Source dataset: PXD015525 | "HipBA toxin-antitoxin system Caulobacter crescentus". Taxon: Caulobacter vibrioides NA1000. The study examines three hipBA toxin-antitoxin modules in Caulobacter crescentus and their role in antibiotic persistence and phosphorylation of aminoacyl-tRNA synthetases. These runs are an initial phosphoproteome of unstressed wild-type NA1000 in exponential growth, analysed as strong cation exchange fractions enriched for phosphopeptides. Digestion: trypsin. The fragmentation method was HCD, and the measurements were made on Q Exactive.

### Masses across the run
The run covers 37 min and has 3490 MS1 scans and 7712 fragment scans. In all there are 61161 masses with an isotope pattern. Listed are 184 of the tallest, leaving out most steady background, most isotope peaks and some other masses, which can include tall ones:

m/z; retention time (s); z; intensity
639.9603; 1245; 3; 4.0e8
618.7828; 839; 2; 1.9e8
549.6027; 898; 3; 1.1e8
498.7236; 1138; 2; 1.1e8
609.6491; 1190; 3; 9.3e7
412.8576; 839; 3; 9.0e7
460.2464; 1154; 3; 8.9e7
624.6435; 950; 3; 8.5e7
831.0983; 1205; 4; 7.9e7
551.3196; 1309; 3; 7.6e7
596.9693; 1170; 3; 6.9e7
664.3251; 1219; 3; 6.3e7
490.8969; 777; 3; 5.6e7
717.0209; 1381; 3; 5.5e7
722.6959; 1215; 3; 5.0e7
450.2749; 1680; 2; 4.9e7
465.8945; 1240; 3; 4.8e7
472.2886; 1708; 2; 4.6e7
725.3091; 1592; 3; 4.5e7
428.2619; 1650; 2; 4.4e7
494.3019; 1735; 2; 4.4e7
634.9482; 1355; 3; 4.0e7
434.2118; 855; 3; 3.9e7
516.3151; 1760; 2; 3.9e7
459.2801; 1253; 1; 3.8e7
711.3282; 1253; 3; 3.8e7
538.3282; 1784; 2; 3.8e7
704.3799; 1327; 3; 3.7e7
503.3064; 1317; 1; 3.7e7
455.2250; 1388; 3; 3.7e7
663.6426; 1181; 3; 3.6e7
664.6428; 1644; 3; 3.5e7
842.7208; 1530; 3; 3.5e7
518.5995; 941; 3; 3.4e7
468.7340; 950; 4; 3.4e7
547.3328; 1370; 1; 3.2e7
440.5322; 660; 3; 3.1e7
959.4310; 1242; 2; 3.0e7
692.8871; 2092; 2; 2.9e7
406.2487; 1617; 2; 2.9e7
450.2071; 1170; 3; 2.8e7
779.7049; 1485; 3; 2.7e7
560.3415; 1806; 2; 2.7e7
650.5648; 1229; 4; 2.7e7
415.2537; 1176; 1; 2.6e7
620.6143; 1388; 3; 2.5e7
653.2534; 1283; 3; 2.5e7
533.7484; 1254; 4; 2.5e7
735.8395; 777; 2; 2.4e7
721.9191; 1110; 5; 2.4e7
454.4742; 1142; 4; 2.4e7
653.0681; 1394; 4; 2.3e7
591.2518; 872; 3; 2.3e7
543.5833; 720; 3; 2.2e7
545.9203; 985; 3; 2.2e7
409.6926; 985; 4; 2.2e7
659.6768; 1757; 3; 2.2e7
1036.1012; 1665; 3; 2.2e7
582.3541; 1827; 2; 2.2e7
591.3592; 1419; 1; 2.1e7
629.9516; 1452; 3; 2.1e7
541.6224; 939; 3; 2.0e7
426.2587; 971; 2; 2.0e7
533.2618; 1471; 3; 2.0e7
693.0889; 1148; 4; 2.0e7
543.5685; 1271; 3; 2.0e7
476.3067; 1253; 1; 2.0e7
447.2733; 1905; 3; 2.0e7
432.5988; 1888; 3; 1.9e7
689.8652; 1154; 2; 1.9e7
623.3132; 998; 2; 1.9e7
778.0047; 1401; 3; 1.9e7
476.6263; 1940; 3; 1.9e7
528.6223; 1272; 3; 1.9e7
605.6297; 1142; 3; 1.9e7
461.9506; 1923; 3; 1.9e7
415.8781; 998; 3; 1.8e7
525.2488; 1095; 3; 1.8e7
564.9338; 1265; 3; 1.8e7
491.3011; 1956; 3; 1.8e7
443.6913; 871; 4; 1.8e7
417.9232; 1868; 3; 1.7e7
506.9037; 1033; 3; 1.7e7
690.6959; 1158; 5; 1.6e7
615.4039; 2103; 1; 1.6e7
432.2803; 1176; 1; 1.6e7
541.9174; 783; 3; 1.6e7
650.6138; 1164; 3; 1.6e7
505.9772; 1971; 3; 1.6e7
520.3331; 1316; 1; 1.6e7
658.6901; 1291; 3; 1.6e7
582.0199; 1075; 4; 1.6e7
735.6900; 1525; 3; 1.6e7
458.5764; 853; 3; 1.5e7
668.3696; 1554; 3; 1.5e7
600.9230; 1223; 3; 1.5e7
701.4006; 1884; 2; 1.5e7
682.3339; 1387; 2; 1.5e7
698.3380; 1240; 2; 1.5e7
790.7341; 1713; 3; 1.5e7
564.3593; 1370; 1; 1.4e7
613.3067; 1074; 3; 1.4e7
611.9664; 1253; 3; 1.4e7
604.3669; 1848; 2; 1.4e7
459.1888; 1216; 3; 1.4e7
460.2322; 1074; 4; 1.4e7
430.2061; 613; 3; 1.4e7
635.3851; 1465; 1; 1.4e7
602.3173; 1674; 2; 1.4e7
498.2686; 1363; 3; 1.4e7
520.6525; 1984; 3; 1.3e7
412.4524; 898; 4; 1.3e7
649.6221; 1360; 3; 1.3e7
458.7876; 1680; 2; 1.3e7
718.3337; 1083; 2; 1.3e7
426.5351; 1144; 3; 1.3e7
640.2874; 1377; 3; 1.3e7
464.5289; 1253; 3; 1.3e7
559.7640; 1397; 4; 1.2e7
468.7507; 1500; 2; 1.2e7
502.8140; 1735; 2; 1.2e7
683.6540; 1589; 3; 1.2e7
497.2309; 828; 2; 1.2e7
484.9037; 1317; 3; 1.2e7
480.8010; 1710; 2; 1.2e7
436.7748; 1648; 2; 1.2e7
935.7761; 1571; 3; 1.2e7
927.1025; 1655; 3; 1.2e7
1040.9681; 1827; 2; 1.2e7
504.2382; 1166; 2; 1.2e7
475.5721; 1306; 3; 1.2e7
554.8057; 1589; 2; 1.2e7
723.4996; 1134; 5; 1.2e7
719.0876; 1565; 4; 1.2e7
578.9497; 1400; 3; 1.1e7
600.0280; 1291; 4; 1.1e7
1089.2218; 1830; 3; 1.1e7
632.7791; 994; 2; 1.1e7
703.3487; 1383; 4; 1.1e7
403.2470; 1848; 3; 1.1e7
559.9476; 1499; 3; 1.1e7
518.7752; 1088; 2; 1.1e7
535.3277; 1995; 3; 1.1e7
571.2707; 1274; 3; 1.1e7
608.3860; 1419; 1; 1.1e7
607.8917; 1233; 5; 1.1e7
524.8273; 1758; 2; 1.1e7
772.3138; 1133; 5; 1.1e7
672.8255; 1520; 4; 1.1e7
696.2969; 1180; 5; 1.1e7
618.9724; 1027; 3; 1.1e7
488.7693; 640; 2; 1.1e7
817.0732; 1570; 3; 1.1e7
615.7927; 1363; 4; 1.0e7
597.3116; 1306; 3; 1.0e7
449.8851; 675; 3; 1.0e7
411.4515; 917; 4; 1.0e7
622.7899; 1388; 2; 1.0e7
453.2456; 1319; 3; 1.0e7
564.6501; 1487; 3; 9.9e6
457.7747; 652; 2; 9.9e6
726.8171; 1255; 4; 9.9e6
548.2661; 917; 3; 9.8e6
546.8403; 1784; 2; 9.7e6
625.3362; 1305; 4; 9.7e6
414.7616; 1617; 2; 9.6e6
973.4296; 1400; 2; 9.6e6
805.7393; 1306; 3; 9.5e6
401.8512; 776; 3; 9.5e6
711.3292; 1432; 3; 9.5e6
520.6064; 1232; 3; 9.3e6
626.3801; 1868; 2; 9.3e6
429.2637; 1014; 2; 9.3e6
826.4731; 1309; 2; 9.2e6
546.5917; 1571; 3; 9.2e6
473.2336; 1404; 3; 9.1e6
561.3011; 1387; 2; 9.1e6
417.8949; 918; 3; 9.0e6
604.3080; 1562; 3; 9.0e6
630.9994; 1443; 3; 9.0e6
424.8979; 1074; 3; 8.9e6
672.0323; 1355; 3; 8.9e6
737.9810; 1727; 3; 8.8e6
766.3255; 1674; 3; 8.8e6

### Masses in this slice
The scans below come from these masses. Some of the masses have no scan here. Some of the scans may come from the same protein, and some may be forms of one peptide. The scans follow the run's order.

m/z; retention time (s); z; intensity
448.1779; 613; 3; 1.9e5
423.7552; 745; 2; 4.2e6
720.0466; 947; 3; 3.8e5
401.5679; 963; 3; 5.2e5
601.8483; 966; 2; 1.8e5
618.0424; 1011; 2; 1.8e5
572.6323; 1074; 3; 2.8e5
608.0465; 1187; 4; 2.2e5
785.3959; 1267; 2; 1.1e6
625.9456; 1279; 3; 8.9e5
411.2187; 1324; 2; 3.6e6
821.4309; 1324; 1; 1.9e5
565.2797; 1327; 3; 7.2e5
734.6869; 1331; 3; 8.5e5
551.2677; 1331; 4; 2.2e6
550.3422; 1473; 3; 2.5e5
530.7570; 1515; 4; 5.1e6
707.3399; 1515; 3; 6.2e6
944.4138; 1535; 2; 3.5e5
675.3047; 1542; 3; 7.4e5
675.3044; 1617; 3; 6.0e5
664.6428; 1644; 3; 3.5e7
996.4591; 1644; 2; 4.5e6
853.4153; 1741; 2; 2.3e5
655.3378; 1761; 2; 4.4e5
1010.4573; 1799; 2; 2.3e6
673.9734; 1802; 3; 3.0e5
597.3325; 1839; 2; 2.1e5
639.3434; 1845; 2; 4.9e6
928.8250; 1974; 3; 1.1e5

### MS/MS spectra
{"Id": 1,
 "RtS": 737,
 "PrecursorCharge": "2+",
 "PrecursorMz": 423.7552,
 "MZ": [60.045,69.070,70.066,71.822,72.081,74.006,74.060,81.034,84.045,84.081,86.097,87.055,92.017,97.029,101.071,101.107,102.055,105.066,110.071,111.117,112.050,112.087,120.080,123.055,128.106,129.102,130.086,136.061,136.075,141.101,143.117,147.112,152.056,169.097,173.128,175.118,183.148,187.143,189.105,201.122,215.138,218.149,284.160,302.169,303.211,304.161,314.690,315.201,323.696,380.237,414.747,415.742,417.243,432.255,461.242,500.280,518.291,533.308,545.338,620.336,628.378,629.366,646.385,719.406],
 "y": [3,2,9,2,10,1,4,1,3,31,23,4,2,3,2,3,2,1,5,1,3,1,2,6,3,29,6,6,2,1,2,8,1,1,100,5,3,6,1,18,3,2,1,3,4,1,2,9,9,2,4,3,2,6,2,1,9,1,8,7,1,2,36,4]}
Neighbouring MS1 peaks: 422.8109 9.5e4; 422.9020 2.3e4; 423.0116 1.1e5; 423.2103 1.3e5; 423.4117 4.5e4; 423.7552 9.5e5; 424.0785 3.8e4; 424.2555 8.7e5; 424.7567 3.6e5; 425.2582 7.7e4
Assigned peaks:
147.112: y1+
303.211: y2+
432.255: y3+
545.338: y4+
646.385: y5+
323.696: y5++
380.237: y6++
201.122: b2+
302.169: b3+
129.102: y1-H2O+
130.086: y1-NH3+
628.378: y5-H2O+
314.690: y5-H2O++
284.160: b3-H2O+
60.045: a1+
173.128: a2+
414.747: p-H2O++
187.143: internal IT-CO
215.138: internal IT
500.280: internal TLER
74.060: imm. T
84.045: imm. E-H2O
84.081: imm. K-NH3
86.097: imm. L/I
101.107: imm. K
102.055: imm. E
112.087: imm. R-NH3
Likeliest peptide: SITLERK
P(correct): 0.65
Competing matches: SITIERK [0.30]
Probable co-eluting peptide: KVGFTPAK (2+), giving y2+ 218.149, y3+ 315.201, b5+ 533.308, y6+ 620.336, y7+ 719.406

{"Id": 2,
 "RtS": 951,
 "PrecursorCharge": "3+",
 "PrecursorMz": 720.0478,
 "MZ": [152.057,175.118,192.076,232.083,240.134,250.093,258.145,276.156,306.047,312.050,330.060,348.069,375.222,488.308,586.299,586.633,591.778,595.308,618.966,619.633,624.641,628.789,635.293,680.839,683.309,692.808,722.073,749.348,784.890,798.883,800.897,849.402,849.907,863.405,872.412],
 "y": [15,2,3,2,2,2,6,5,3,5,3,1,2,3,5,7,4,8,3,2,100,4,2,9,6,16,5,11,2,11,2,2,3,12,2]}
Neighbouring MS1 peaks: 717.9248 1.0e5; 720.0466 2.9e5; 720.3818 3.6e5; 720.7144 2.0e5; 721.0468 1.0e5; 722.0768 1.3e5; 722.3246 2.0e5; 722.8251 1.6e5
Assigned peaks: none made
Likeliest peptide: no reliable match

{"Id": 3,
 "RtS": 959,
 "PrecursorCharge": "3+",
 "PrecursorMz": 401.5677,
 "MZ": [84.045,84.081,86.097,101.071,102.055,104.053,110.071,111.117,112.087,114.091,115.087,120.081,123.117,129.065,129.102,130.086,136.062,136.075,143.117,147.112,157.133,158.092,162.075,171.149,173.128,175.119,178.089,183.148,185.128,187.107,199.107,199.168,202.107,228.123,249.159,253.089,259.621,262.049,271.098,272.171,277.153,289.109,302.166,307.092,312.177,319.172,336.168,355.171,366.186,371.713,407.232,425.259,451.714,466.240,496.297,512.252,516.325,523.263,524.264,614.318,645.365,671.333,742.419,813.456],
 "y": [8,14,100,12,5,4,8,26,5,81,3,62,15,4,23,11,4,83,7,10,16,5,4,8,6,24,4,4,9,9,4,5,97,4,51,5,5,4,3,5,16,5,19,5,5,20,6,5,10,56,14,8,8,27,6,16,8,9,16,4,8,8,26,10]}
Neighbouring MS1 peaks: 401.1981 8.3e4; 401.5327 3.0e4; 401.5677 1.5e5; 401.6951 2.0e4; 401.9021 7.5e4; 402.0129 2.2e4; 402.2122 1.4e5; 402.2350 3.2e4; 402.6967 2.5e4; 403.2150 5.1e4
Assigned peaks:
147.112: y1+
516.325: y4+
645.365: y5+
742.419: y6+
371.713: y6++
813.456: y7+
407.232: y7++
277.153: b2+
129.102: y1-H2O+
130.086: y1-NH3+
249.159: a2+
84.045: imm. E-H2O
84.081: imm. K-NH3
86.097: imm. L/I
102.055: imm. E
112.087: imm. R-NH3
136.075: imm. Y
Likeliest peptide: LYIAPENRVK
P(correct): 0.99
Competing matches: none

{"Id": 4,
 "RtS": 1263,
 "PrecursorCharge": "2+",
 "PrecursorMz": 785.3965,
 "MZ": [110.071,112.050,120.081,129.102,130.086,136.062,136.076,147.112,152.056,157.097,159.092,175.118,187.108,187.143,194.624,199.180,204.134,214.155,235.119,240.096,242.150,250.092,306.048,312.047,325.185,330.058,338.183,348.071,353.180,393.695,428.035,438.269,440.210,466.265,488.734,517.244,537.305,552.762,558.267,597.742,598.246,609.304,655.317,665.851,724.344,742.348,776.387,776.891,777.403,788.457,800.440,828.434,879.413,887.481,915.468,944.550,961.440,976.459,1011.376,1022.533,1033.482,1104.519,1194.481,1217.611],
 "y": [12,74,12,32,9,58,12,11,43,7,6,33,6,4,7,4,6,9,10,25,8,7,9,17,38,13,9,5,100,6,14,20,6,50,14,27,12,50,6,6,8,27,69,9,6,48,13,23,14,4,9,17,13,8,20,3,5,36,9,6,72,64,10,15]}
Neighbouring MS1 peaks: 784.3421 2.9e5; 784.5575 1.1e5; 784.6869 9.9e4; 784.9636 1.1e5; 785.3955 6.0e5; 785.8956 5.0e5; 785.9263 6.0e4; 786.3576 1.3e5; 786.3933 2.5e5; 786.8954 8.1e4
Assigned peaks:
175.118: y1+
338.183: y2+
558.267: y4+
655.317: y5+
742.348: y6+
879.413: y7+
440.210: y7++
976.459: y8+
488.734: y8++
1033.482: y9+
517.244: y9++
1104.519: y10+
552.762: y10++
1217.611: y11+
609.304: y11++
665.851: y12++
240.096: b2+
353.180: b3+
466.265: b4+
537.305: b5+
828.434: b8+
915.468: b9+
724.344: y6-H2O+
325.185: a3+
438.269: a4+
800.440: a8+
776.387: p-H2O++
214.155: internal QI-CO
235.119: internal PH
242.150: internal QI
110.071: imm. H
136.076: imm. Y
776.891: p-H2O++ 13C
Likeliest peptide: [Gln->pyro-Glu]-QQIIAGPHSPGYYR
P(correct): 0.99
Competing matches: none

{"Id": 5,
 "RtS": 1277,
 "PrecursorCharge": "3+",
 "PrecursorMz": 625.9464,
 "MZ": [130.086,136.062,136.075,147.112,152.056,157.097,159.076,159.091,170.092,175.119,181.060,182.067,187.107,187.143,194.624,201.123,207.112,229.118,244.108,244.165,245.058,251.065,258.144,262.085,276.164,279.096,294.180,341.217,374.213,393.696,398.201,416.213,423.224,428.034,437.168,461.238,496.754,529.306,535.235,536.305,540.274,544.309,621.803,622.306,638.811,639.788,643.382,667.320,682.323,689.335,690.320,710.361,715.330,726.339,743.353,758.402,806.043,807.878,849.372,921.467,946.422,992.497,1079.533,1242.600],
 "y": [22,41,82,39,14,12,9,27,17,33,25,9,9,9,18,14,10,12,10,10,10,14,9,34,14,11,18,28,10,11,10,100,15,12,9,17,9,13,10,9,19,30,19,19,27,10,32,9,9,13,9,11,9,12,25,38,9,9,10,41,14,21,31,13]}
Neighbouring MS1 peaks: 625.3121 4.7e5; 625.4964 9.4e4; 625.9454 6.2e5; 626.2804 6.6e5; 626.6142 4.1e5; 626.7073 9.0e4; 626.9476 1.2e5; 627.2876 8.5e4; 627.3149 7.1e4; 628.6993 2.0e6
Assigned peaks:
147.112: y1+
416.213: y4+
544.309: y5+
643.382: y6+
758.402: y7+
921.467: y8+
461.238: y8++
992.497: y9+
496.754: y9++
1079.533: y10+
540.274: y10++
1242.600: y11+
621.803: y11++
743.353: y13++
807.878: y14++
262.085: b2+
130.086: y1-NH3+
398.201: y4-H2O+
245.058: b2-NH3+
159.076: internal SA
244.108: internal GW
279.096: internal YD
437.168: internal SAYD
136.075: imm. Y
159.091: imm. W
622.306: y11++ 13C
Likeliest peptide: NM[Oxidation]EGWYSAYDVKPGDK
P(correct): 0.99
Competing matches: none

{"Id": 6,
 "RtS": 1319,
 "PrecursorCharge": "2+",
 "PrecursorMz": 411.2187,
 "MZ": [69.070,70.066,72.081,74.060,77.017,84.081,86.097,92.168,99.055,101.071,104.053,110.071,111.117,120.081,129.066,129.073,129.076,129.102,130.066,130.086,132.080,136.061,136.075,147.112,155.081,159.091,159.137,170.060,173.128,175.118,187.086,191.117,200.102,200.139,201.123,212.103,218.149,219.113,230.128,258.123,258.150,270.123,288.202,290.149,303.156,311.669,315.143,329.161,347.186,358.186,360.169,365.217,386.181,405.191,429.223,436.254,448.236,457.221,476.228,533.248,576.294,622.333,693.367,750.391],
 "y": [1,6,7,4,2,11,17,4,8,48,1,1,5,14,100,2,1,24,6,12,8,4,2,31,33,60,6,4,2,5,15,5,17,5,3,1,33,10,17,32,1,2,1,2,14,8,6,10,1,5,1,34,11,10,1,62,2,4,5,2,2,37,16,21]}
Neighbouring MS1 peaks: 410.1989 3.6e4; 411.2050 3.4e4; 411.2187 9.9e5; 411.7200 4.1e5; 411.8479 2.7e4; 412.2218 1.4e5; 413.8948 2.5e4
Assigned peaks:
147.112: y1+
218.149: y2+
365.217: y3+
436.254: y4+
622.333: y5+
311.669: y5++
693.367: y6+
347.186: y6++
750.391: y7+
129.066: b2+
200.102: b3+
386.181: b4+
457.221: b5+
129.102: y1-H2O+
130.086: y1-NH3+
200.139: y2-H2O+
201.123: y2-NH3+
303.156: y5-NH3++
101.071: a2+
358.186: a4+
429.223: a5+
191.117: internal AF-CO
219.113: internal AF
230.128: internal AW-CO
258.123: internal AW
290.149: internal AFA
315.143: internal GAW
329.161: internal AWA
405.191: internal WAF
476.228: internal AWAF
84.081: imm. K-NH3
120.081: imm. F
159.091: imm. W
Likeliest peptide: AGAWAFAK
P(correct): 0.99
Competing matches: none

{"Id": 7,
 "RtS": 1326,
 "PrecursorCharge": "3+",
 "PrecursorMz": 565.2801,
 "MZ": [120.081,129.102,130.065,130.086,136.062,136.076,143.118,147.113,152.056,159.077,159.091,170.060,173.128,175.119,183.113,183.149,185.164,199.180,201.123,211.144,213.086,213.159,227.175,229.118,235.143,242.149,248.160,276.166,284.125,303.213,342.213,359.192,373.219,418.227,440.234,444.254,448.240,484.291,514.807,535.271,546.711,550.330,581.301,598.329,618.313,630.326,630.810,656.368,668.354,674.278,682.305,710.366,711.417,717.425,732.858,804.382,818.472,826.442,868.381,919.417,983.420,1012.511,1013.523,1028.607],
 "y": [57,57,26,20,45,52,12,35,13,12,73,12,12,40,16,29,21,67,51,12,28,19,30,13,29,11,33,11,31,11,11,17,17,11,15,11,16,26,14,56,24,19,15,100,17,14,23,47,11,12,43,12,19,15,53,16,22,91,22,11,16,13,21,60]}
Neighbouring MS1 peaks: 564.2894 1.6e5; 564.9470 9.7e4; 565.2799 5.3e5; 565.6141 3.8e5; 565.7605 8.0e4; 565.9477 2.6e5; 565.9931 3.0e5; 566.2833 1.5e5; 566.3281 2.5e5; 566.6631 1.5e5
Assigned peaks:
147.113: y1+
248.160: y2+
448.240: y4+
535.271: y5+
682.305: y6+
868.381: y7+
983.420: y8+
484.291: b4+
598.329: b5+
711.417: b6+
826.442: b7+
1012.511: b8+
129.102: y1-H2O+
130.086: y1-NH3+
359.192: y3-H2O+
804.382: y7-CH4SO+
919.417: y8-CH4SO+
120.081: b2-NH3++
581.301: b5-NH3+
159.091: imm. W
Likeliest peptide: VRIDNLDWM[Oxidation]SAETK
P(correct): 0.99
Competing matches: none

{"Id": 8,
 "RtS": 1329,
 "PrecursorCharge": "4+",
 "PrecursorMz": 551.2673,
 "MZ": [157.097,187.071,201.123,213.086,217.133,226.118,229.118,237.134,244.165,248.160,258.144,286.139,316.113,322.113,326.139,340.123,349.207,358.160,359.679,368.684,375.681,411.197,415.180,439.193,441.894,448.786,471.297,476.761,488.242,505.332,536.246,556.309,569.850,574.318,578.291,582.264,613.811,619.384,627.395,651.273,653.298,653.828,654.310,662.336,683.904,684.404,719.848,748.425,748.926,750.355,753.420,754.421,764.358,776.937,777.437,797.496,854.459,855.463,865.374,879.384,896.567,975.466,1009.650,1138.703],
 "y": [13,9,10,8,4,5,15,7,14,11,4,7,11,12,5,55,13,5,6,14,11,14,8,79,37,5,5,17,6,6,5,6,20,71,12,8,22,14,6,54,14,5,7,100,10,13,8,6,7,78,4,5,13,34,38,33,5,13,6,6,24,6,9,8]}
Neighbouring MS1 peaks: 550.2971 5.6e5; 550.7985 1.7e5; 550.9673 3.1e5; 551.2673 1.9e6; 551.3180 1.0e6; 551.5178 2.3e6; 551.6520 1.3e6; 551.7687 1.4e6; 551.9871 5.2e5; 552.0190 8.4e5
Assigned peaks:
248.160: y2+
349.207: y3+
574.318: y5+
578.291: y9++
613.811: y10++
662.336: y11++
441.894: y11+++
719.848: y12++
340.123: b3+
439.193: b4+
536.246: b5+
651.273: b6+
326.139: b6++
764.358: b7+
879.384: b8+
556.309: y5-H2O+
488.242: y8-NH3++
653.828: y11-NH3++
322.113: b3-H2O+
411.197: a4+
201.123: internal DI-CO
213.086: internal PD
226.118: internal PQ
229.118: internal DI
237.134: internal HV
582.264: internal YRFD
750.355: internal PAYRFD
Likeliest peptide: DSHVPDIDPAYRFDPQTTK
P(correct): 0.99
Competing matches: none
Probable co-eluting peptide: VGEEVEIVGIRPVQK (3+), giving b2+ 157.097, b3+ 286.139, b4+ 415.180, y5+ 627.395, y7+ 797.496, y8+ 896.567, y9+ 1009.650

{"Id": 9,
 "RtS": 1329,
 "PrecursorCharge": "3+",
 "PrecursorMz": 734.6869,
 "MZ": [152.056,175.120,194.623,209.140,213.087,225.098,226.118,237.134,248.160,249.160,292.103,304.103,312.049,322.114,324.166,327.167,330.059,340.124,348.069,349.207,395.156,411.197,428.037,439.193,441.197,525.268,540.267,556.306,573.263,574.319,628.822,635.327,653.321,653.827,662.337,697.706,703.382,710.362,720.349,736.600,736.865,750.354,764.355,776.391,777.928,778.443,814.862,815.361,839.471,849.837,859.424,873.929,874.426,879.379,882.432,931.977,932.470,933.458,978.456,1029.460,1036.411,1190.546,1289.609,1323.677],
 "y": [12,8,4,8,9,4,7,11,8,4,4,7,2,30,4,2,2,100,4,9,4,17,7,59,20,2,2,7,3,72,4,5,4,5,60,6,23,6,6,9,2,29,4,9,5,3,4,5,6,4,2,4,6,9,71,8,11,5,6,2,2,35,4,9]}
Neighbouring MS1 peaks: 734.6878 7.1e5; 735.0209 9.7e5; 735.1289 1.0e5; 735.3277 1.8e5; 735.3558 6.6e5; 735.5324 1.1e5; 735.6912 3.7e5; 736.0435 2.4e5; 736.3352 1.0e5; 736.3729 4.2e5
The same neutral mass as scan 8, at another charge and at about the same time. Shared peaks include scan 8's b3+, b4+, b7+, b8+, y2+, y3+, y5+ and y11++.
Assigned peaks:
248.160: y2+
349.207: y3+
574.319: y5+
1323.677: y11+
662.337: y11++
776.391: y13++
882.432: y15++
340.124: b3+
439.193: b4+
764.355: b7+
879.379: b8+
814.862: b14++
556.306: y5-H2O+
653.827: y11-NH3++
322.114: b3-H2O+
1029.460: b10-H2O+
411.197: a4+
209.140: internal HV-CO
213.087: internal PD
225.098: internal SH
226.118: internal PQ
237.134: internal HV
324.166: internal SHV
327.167: internal PQT
441.197: internal PDID
635.327: internal PAYRF
750.354: internal PAYRFD
815.361: b14++ 13C
Likeliest peptide: DSHVPDIDPAYRFDPQTTK
P(correct): 0.90
Competing matches: none

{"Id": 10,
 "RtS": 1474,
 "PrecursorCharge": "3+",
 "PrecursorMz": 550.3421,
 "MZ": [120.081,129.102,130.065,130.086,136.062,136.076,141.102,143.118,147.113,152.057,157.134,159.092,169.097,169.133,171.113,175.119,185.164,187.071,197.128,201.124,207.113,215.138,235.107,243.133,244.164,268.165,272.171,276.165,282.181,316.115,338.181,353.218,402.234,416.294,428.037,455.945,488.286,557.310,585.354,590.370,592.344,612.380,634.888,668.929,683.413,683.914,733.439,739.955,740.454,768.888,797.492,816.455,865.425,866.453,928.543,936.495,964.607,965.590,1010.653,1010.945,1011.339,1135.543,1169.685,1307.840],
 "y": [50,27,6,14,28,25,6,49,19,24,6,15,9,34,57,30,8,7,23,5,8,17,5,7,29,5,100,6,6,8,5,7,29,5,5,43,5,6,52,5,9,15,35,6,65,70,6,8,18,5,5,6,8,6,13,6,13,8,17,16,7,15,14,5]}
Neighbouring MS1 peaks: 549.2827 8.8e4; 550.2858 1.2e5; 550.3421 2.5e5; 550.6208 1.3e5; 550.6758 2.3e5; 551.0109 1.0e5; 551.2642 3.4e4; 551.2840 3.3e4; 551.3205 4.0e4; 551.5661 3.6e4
Assigned peaks:
147.113: y1+
402.234: y4+
585.354: y12++
634.888: y13++
683.413: y14++
455.945: y14+++
739.955: y15++
171.113: b2+
129.102: y1-H2O+
130.086: y1-NH3+
590.370: b7-H2O+
143.118: a2+
268.165: internal PVA
683.914: y14++ 13C
Likeliest peptide: AVLPVAGLGTRVLPGTK
P(correct): 0.90
Competing matches: none

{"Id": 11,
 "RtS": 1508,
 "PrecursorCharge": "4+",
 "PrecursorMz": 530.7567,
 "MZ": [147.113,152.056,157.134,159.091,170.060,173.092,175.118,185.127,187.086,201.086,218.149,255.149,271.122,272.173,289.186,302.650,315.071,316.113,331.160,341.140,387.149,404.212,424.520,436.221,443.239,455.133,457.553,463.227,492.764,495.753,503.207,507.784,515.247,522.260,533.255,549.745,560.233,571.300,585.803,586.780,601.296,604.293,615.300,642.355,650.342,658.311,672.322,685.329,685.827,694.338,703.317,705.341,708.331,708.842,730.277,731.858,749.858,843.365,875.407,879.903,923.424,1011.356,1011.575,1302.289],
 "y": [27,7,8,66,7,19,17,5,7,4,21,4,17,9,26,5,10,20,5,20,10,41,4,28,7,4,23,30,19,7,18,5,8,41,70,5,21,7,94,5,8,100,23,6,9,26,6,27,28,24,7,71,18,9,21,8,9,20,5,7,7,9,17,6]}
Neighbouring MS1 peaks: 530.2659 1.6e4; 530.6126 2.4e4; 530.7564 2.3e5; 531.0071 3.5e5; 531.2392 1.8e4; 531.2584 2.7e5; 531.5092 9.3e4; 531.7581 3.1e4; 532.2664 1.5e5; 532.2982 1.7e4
Assigned peaks:
147.113: y1+
218.149: y2+
289.186: y3+
404.212: y4+
533.255: y5+
604.293: y6+
302.650: y6++
705.341: y7+
331.160: b3+
503.207: b5+
560.233: b6+
522.260: b10++
615.300: b11++
708.331: b12++
515.247: y5-H2O+
749.858: b13-H2O++
173.092: internal TA
201.086: internal AE
316.113: internal AED
387.149: internal AEDA
571.300: internal LRDW
159.091: imm. W
Likeliest peptide: KSDGDGVLRDWWTAEDAAK
P(correct): 0.99
Competing matches: none

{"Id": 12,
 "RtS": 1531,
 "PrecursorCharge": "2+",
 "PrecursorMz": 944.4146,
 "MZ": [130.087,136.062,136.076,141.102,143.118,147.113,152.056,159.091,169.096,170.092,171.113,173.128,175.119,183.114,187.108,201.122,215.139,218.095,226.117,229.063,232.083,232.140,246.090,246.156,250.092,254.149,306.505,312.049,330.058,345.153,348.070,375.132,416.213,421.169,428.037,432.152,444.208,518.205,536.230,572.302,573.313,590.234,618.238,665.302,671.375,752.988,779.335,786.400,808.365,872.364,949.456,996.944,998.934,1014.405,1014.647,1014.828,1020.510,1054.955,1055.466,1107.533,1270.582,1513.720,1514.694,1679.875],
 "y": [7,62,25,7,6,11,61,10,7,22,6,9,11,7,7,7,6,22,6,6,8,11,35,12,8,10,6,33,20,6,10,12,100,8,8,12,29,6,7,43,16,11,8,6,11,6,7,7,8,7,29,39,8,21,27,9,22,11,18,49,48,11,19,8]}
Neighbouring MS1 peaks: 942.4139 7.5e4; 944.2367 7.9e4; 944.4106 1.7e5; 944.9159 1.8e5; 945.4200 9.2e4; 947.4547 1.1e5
Assigned peaks:
147.113: y1+
416.213: y4+
572.302: y5+
671.375: y6+
786.400: y7+
949.456: y8+
1020.510: y9+
1107.533: y10+
1270.582: y11+
1513.720: y13+
246.090: b2+
375.132: b3+
432.152: b4+
618.238: b5+
130.087: y1-NH3+
229.063: b2-NH3+
218.095: a2+
590.234: a5+
254.149: internal K[Formyl]P
136.076: imm. Y
159.091: imm. W
Likeliest peptide: NMEGWYSAYDVK[Formyl]PGDK
P(correct): 0.90
Competing matches: none

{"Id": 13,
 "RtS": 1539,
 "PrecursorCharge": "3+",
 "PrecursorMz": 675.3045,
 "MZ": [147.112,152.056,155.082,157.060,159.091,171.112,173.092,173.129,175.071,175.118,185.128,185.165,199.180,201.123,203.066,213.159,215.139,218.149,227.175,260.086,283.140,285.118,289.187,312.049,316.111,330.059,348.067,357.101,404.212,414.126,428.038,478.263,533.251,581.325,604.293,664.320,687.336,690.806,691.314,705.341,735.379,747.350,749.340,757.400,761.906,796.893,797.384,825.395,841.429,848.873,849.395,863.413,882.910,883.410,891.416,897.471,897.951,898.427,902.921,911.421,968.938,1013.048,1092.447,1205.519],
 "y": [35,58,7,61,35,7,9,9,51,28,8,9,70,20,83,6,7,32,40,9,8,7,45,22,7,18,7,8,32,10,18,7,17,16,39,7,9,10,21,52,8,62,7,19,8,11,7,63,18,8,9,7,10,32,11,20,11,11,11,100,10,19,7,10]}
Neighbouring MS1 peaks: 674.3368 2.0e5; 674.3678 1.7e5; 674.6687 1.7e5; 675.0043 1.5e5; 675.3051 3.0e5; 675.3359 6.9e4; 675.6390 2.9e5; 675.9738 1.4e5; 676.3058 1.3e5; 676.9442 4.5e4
Compared with scan 11, the neutral mass is about 96.11 Da lighter. Recurring here: scan 11's y1+, y2+, y3+, y4+, y5+, y6+ and y7+.
Assigned peaks:
147.112: y1+
218.149: y2+
289.187: y3+
404.212: y4+
533.251: y5+
604.293: y6+
705.341: y7+
891.416: y8+
690.806: y11++
747.350: y12++
796.893: y13++
825.395: y14++
882.910: y15++
911.421: y16++
968.938: y17++
203.066: b2+
260.086: b3+
201.123: y2-NH3+
687.336: y7-H2O+
1092.447: y9-NH3+
902.921: y16-NH3++
357.101: b4-H2O+
414.126: b5-H2O+
175.071: a2+
155.082: internal TA-H2O
173.092: internal TA
185.165: internal VL-CO
213.159: internal VL
316.111: internal AED
159.091: imm. W
Likeliest peptide: SDGDGVLRDW[Dioxidation]WTAEDAAK
P(correct): 0.80
Competing matches: SDGDGVLRDWW[Dioxidation]TAEDAAK [0.05]

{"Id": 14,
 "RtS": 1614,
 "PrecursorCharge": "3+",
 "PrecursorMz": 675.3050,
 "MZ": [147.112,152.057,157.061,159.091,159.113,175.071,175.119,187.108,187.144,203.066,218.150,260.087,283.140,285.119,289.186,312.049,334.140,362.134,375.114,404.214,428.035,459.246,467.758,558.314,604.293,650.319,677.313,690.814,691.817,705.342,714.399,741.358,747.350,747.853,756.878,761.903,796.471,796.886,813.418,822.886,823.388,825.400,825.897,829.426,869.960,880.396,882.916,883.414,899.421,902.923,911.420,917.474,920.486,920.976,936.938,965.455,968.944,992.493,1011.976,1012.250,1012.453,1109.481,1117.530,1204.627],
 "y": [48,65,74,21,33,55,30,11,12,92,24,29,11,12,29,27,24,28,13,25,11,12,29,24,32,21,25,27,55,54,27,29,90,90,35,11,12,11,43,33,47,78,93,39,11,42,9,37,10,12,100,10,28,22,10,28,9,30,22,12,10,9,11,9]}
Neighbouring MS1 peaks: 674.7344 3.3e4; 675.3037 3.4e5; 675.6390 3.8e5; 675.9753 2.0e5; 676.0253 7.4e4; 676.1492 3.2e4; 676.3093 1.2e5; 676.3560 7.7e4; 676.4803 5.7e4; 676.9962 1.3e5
Assigned peaks:
147.112: y1+
218.150: y2+
289.186: y3+
404.214: y4+
604.293: y6+
705.342: y7+
1109.481: y9+
690.814: y11++
747.350: y12++
796.886: y13++
825.400: y14++
882.916: y15++
911.420: y16++
968.944: y17++
203.066: b2+
260.087: b3+
375.114: b4+
175.071: a2+
1012.453: p++
159.091: imm. W
747.853: y12++ 13C
825.897: y14++ 13C
Likeliest peptide: SDGDGVLRDWW[Dioxidation]TAEDAAK
P(correct): 0.45
Competing matches: SDGDGVLRDW[Dioxidation]WTAEDAAK [0.40]

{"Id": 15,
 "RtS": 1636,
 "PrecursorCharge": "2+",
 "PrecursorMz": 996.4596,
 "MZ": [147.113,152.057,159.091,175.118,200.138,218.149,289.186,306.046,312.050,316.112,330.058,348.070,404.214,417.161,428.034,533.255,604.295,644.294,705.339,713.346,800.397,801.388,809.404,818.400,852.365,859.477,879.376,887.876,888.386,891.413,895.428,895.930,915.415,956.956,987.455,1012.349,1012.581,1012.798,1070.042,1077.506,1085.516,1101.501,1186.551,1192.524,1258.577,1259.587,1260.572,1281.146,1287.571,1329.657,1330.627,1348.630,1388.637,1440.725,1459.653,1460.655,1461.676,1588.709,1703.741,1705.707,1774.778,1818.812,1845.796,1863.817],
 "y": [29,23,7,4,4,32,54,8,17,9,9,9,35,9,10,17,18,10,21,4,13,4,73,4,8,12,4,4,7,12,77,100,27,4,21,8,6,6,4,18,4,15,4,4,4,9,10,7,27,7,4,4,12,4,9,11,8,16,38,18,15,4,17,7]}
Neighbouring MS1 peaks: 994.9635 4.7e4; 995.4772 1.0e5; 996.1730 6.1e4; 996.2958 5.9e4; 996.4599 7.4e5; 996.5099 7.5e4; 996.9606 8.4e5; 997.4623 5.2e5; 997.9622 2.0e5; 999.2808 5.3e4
Against scan 11, the neutral mass is about 128.09 Da lighter. The peaks in common include scan 11's y1+, y2+, y3+, y4+, y5+, y6+ and y7+.
Assigned peaks:
147.113: y1+
218.149: y2+
289.186: y3+
404.214: y4+
533.255: y5+
604.295: y6+
705.339: y7+
891.413: y8+
1077.506: y9+
1192.524: y10+
1348.630: y11+
809.404: y14++
895.428: y16++
644.294: b7+
800.397: b8+
915.415: b9+
1101.501: b10+
1287.571: b11+
1388.637: b12+
1459.653: b13+
1588.709: b14+
1703.741: b15+
852.365: b15++
1774.778: b16+
887.876: b16++
1845.796: b17+
200.138: y2-H2O+
1330.627: y11-H2O+
879.376: b16-NH3++
1259.587: a11+
987.455: p-H2O++
316.112: internal AED
417.161: internal TAED
159.091: imm. W
895.930: y16++ 13C
1460.655: b13+ 13C
Likeliest peptide: SDGDGVLRDWWTAEDAAK
P(correct): 0.99
Competing matches: none

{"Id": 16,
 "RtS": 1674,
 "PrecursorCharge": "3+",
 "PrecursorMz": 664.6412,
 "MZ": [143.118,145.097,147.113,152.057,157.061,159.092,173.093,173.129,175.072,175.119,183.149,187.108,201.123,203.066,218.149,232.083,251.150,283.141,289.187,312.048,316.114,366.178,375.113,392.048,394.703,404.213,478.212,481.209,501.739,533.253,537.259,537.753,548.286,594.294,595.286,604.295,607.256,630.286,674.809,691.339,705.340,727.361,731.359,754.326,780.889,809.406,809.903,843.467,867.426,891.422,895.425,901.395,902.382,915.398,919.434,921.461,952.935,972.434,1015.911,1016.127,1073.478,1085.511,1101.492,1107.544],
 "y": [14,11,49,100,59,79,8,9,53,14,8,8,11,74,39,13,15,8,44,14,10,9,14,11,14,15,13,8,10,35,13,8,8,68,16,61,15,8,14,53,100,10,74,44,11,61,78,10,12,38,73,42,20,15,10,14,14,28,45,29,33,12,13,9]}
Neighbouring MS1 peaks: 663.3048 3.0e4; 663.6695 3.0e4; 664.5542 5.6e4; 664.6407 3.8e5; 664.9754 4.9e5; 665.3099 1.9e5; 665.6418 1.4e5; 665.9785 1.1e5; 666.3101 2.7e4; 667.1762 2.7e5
Same neutral mass as scan 15, in a different charge state. Recurring here: scan 15's y3+, y4+, y5+, y6+, y7+, y8+, y14++ and y16++.
Assigned peaks:
147.113: y1+
218.149: y2+
289.187: y3+
145.097: y3++
404.213: y4+
533.253: y5+
604.295: y6+
705.340: y7+
891.422: y8+
674.809: y11++
731.359: y12++
780.889: y13++
809.406: y14++
895.425: y16++
952.935: y17++
203.066: b2+
375.113: b4+
1101.492: b10+
201.123: y2-NH3+
175.072: a2+
173.093: internal TA
316.114: internal AED
159.092: imm. W
809.903: y14++ 13C
Likeliest peptide: SDGDGVLRDWWTAEDAAK
P(correct): 0.99
Competing matches: none

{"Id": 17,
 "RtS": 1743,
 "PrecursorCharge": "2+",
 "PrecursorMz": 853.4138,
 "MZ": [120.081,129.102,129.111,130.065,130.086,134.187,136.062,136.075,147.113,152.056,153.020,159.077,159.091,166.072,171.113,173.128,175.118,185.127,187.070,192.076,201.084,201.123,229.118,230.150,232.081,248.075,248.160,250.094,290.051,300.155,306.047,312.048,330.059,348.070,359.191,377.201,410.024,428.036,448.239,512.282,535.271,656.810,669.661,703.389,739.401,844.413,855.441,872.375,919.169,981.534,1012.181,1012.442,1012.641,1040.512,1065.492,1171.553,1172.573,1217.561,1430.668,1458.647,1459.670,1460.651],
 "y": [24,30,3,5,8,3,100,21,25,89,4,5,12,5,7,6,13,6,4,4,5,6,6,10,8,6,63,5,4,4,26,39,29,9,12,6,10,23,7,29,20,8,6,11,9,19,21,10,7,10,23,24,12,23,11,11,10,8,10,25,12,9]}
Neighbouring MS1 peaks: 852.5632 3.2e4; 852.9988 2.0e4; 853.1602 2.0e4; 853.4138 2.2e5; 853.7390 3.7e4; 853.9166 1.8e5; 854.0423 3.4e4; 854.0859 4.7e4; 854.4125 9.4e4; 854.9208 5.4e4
Relative to scan 7, the neutral mass is about 11.99 Da heavier. The peaks in common include scan 7's y1+, y2+, y4+ and y5+.
Assigned peaks:
147.113: y1+
248.160: y2+
377.201: y3+
448.239: y4+
535.271: y5+
512.282: b4+
739.401: b6+
1040.512: b8+
1171.553: b9+
129.102: y1-H2O+
130.086: y1-NH3+
230.150: y2-H2O+
359.191: y3-H2O+
844.413: p-H2O++
159.091: imm. W
Likeliest peptide: [Formyl]-VRIDNLDWMSAETK
P(correct): 0.75
Competing matches: none

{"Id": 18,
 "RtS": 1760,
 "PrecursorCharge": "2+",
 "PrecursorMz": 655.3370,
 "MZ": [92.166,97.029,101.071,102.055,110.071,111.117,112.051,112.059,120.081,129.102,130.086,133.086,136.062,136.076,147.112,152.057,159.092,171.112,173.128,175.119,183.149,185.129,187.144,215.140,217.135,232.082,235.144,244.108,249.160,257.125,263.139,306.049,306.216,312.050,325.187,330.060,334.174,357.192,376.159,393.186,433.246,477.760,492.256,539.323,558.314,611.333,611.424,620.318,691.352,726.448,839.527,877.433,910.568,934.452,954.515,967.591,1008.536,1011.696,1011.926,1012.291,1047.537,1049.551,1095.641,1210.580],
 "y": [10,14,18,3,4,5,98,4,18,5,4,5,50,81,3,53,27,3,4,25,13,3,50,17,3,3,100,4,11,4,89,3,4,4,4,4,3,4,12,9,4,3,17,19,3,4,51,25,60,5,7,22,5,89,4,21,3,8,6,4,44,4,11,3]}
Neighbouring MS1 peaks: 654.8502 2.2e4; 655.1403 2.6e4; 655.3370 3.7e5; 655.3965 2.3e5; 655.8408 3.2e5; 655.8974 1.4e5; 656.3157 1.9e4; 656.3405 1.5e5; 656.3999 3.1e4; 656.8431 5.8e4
Assigned peaks:
175.119: y1+
393.186: y2+
492.256: y3+
620.318: y4+
691.352: y5+
877.433: y6+
934.452: y7+
1047.537: y8+
263.139: b2+
433.246: b4+
376.159: y2-NH3+
235.144: a2+
171.112: internal LG
244.108: internal GW
334.174: internal YLG
357.192: internal LGW
101.071: imm. Q
136.076: imm. Y
159.092: imm. W
Likeliest peptide: VYLGWAQVW[Dioxidation]R
P(correct): 0.90
Competing matches: none

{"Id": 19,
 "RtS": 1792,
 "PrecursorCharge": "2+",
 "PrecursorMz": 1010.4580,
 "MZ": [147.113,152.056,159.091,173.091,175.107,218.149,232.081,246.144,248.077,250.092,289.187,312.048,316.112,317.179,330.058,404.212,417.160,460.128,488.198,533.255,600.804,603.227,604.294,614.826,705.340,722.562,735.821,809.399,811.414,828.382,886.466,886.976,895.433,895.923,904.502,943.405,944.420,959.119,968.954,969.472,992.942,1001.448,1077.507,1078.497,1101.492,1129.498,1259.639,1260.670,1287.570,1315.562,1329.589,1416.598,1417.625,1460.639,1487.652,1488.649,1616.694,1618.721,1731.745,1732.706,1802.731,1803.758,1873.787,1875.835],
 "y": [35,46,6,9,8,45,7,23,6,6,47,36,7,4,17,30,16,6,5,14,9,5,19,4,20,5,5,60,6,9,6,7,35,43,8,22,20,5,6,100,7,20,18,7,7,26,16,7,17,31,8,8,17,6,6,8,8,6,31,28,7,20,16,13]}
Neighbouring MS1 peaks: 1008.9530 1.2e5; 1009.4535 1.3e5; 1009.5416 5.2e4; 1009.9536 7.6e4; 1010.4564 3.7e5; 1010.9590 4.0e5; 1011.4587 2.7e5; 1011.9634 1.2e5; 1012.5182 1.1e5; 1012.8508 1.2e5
Relative to scan 15, the neutral mass is about 28.00 Da heavier. Shared peaks include that scan's y3+, y4+, y5+, y6+, y7+, y9+, y14++ and y16++. Shifted by that mass: that scan's b8+ to 828.382, b9+ to 943.405, b10+ to 1129.498, b11+ to 1315.562, b13+ to 1487.652.
Assigned peaks:
147.113: y1+
218.149: y2+
289.187: y3+
404.212: y4+
533.255: y5+
604.294: y6+
705.340: y7+
1077.507: y9+
809.399: y14++
895.433: y16++
460.128: b5+
828.382: b8+
943.405: b9+
1129.498: b10+
1315.562: b11+
1416.598: b12+
1487.652: b13+
1616.694: b14+
1731.745: b15+
1802.731: b16+
1873.787: b17+
944.420: y17-NH3++
735.821: b13-NH3++
1101.492: a10+
1287.570: a11+
1001.448: p-H2O++
173.091: internal TA
316.112: internal AED
417.160: internal TAED
159.091: imm. W
1488.649: b13+ 13C
Likeliest peptide: [Formyl]-SDGDGVLRDWWTAEDAAK
P(correct): 0.65
Competing matches: S[Formyl]DGDGVLRDWWTAEDAAK [0.10]

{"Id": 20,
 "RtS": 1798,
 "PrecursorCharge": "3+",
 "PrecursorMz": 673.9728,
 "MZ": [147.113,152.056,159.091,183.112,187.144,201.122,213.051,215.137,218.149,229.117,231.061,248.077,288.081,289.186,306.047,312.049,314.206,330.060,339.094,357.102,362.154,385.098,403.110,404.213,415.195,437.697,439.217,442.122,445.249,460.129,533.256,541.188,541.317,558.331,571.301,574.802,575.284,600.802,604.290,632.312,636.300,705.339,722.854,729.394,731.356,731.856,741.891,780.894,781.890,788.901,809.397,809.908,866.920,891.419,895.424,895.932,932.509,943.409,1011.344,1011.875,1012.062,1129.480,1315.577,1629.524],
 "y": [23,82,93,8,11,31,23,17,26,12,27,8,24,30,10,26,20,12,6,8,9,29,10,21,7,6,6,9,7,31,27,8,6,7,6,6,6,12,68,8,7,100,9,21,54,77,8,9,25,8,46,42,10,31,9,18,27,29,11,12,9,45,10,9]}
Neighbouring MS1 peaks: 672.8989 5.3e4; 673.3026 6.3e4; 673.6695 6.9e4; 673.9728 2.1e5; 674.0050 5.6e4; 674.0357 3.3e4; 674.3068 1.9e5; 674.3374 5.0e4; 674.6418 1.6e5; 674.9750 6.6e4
Compared with scan 15, the neutral mass is about 27.99 Da heavier. Recurring here: scan 15's y3+, y4+, y5+, y6+, y7+, y8+, y14++ and y16++. Shifted by that mass: scan 15's b9+ to 943.409, b10+ to 1129.480, b11+ to 1315.577.
Assigned peaks:
147.113: y1+
218.149: y2+
289.186: y3+
404.213: y4+
533.256: y5+
604.290: y6+
705.339: y7+
891.419: y8+
731.356: y12++
780.894: y13++
809.397: y14++
866.920: y15++
895.424: y16++
231.061: b2+
288.081: b3+
403.110: b4+
460.129: b5+
943.409: b9+
1129.480: b10+
1315.577: b11+
201.122: y2-NH3+
437.697: y8-NH3++
722.854: y12-NH3++
213.051: b2-H2O+
385.098: b4-H2O+
442.122: b5-H2O+
541.188: b6-H2O+
571.301: internal LRDW
159.091: imm. W
731.856: y12++ 13C
895.932: y16++ 13C
Likeliest peptide: [Formyl]-SDGDGVLRDWWTAEDAAK
P(correct): 0.80
Competing matches: S[Formyl]DGDGVLRDWWTAEDAAK [0.05]

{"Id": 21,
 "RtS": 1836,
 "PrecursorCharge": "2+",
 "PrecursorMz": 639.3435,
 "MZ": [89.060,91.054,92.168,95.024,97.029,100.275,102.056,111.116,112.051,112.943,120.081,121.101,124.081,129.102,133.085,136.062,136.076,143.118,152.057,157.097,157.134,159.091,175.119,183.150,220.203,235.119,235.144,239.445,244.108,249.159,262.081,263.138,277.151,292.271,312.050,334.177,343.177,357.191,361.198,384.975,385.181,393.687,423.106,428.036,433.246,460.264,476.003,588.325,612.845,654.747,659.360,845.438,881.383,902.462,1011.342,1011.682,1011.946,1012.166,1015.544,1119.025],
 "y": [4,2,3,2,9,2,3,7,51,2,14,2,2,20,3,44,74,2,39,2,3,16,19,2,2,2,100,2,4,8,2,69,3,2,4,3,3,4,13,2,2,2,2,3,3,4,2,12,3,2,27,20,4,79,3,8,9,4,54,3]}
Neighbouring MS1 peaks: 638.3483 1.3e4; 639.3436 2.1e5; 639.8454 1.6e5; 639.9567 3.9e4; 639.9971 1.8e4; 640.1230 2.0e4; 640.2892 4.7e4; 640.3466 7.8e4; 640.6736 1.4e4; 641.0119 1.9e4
Compared with scan 18, the neutral mass is about 31.99 Da lighter. Shared peaks include that scan's b2+, b4+ and y1+. Moved by the same mass: that scan's y2+ to 361.198, y3+ to 460.264, y4+ to 588.325, y5+ to 659.360, y6+ to 845.438.
Assigned peaks:
175.119: y1+
361.198: y2+
460.264: y3+
588.325: y4+
659.360: y5+
845.438: y6+
902.462: y7+
1015.544: y8+
263.138: b2+
433.246: b4+
235.144: a2+
244.108: internal GW
334.177: internal YLG
357.191: internal LGW
136.076: imm. Y
159.091: imm. W
Likeliest peptide: VYLGWAQVWR
P(correct): 0.99
Competing matches: none

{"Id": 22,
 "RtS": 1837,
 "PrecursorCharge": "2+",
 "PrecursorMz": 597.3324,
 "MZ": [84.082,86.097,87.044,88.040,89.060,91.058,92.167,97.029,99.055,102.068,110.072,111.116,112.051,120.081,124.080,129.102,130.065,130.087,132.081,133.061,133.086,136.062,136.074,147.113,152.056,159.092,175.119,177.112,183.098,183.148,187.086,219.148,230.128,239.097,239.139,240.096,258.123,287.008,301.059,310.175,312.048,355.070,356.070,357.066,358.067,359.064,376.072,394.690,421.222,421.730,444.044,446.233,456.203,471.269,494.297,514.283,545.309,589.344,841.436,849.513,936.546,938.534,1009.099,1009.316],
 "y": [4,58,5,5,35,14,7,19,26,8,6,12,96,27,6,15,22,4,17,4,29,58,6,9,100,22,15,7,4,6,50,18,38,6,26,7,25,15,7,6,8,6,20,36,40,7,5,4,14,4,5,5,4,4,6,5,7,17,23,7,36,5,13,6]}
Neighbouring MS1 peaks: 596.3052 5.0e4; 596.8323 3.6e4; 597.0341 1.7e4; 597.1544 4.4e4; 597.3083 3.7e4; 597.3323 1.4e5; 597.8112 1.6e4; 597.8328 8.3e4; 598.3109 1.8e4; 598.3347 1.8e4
Assigned peaks:
147.113: y1+
310.175: y2+
494.297: y4+
849.513: y7+
936.546: y8+
258.123: b2+
129.102: y1-H2O+
130.087: y1-NH3+
230.128: a2+
84.082: imm. K-NH3
86.097: imm. L/I
136.074: imm. Y
159.092: imm. W
Likeliest peptide: AWSELLALYK
P(correct): 0.99
Competing matches: none

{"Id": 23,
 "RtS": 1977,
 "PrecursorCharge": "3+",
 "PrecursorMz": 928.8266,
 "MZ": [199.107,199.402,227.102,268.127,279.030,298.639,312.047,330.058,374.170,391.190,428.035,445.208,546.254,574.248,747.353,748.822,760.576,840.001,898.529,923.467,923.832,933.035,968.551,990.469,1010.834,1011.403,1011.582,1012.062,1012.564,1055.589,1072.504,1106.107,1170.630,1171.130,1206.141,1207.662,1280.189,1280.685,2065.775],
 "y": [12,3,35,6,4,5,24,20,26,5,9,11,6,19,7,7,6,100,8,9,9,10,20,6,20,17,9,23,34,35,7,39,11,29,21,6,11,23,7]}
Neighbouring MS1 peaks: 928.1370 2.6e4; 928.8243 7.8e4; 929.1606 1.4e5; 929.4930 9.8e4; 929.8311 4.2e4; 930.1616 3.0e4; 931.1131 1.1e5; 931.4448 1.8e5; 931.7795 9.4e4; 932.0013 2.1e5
Assigned peaks:
840.001: y14++
933.035: y16++
968.551: y17++
1012.062: y18++
1055.589: y19++
1106.107: y20++
1170.630: y21++
1206.141: y22++
227.102: b2+
374.170: b3+
445.208: b4+
574.248: b5+
199.107: a2+
546.254: a5+
1012.564: y18++ 13C
1171.130: y21++ 13C
Likeliest peptide: PEFAETSSAADPLITLVPDRWVTLR
P(correct): 0.90
Competing matches: none

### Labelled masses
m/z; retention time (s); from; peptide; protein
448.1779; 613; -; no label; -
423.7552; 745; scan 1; SITLERK (I or L uncertain); rpsO
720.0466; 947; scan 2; no label; -
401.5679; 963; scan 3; LYIAPENRVK; Zinc metalloprotease (A0A0H3CCN8)
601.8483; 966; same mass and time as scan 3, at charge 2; LYIAPENRVK; Zinc metalloprotease (A0A0H3CCN8)
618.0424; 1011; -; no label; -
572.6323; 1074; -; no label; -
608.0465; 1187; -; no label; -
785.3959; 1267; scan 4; [Gln->pyro-Glu]-QQIIAGPHSPGYYR; Zinc metalloprotease (A0A0H3CCN8)
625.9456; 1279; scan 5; NM[Oxidation]EGWYSAYDVKPGDK; Zinc metalloprotease (A0A0H3CCN8)
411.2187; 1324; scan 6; AGAWAFAK; Zinc metalloprotease (A0A0H3CCN8)
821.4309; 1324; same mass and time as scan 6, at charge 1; AGAWAFAK; Zinc metalloprotease (A0A0H3CCN8)
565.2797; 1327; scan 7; VRIDNLDWM[Oxidation]SAETK; Zinc metalloprotease (A0A0H3CCN8)
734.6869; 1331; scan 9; DSHVPDIDPAYRFDPQTTK; Cobaltochelatase subunit CobS (A0A0H3CCB1)
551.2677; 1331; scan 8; DSHVPDIDPAYRFDPQTTK; Cobaltochelatase subunit CobS (A0A0H3CCB1)
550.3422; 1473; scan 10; AVLPVAGLGTRVLPGTK; UTP--glucose-1-phosphate uridylyltransferase (A0A0H3CCD6)
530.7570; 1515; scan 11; KSDGDGVLRDWWTAEDAAK; Zinc metalloprotease (A0A0H3CCN8)
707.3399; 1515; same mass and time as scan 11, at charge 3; KSDGDGVLRDWWTAEDAAK; Zinc metalloprotease (A0A0H3CCN8)
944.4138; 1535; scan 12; NMEGWYSAYDVK[Formyl]PGDK; Zinc metalloprotease (A0A0H3CCN8)
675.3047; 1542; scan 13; SDGDGVLRDW[Dioxidation]WTAEDAAK (site uncertain); Zinc metalloprotease (A0A0H3CCN8)
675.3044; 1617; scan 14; SDGDGVLRDWW[Dioxidation]TAEDAAK (site uncertain); Zinc metalloprotease (A0A0H3CCN8)
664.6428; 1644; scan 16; SDGDGVLRDWWTAEDAAK; Zinc metalloprotease (A0A0H3CCN8)
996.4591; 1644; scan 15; SDGDGVLRDWWTAEDAAK; Zinc metalloprotease (A0A0H3CCN8)
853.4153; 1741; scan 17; [Formyl]-VRIDNLDWMSAETK (uncertain); Zinc metalloprotease (A0A0H3CCN8), if the peptide is right
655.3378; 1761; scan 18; VYLGWAQVW[Dioxidation]R; Zinc metalloprotease (A0A0H3CCN8)
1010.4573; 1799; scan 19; [Formyl]-SDGDGVLRDWWTAEDAAK (uncertain); Zinc metalloprotease (A0A0H3CCN8), if the peptide is right
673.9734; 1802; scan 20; [Formyl]-SDGDGVLRDWWTAEDAAK (site uncertain); Zinc metalloprotease (A0A0H3CCN8)
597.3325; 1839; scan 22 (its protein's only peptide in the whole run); AWSELLALYK; Carboxymethylenebutenolidase (A0A0H3C9S8) (rests on one peptide)
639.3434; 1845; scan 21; VYLGWAQVWR; Zinc metalloprotease (A0A0H3CCN8)
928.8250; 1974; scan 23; PEFAETSSAADPLITLVPDRWVTLR; Cobaltochelatase subunit CobS (A0A0H3CCB1)

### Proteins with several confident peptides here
- Scans 3, 4, 5, 6, 7, 11, 12, 13, 14, 15, 16, 18, 20 and 21: 8 peptides of Zinc metalloprotease (CCNA_03619, A0A0H3CCN8). These scans cover residues 420-433, 473-480, 555-573, 640-649, 659-672 and 679-704 of its 706 residues. Scans 17 and 19 may belong here too.
- Scans 8, 9 and 23: 2 peptides of Cobaltochelatase subunit CobS (CCNA_03115, A0A0H3CCB1). These scans cover residues 2-26 and 44-62 of its 336 residues.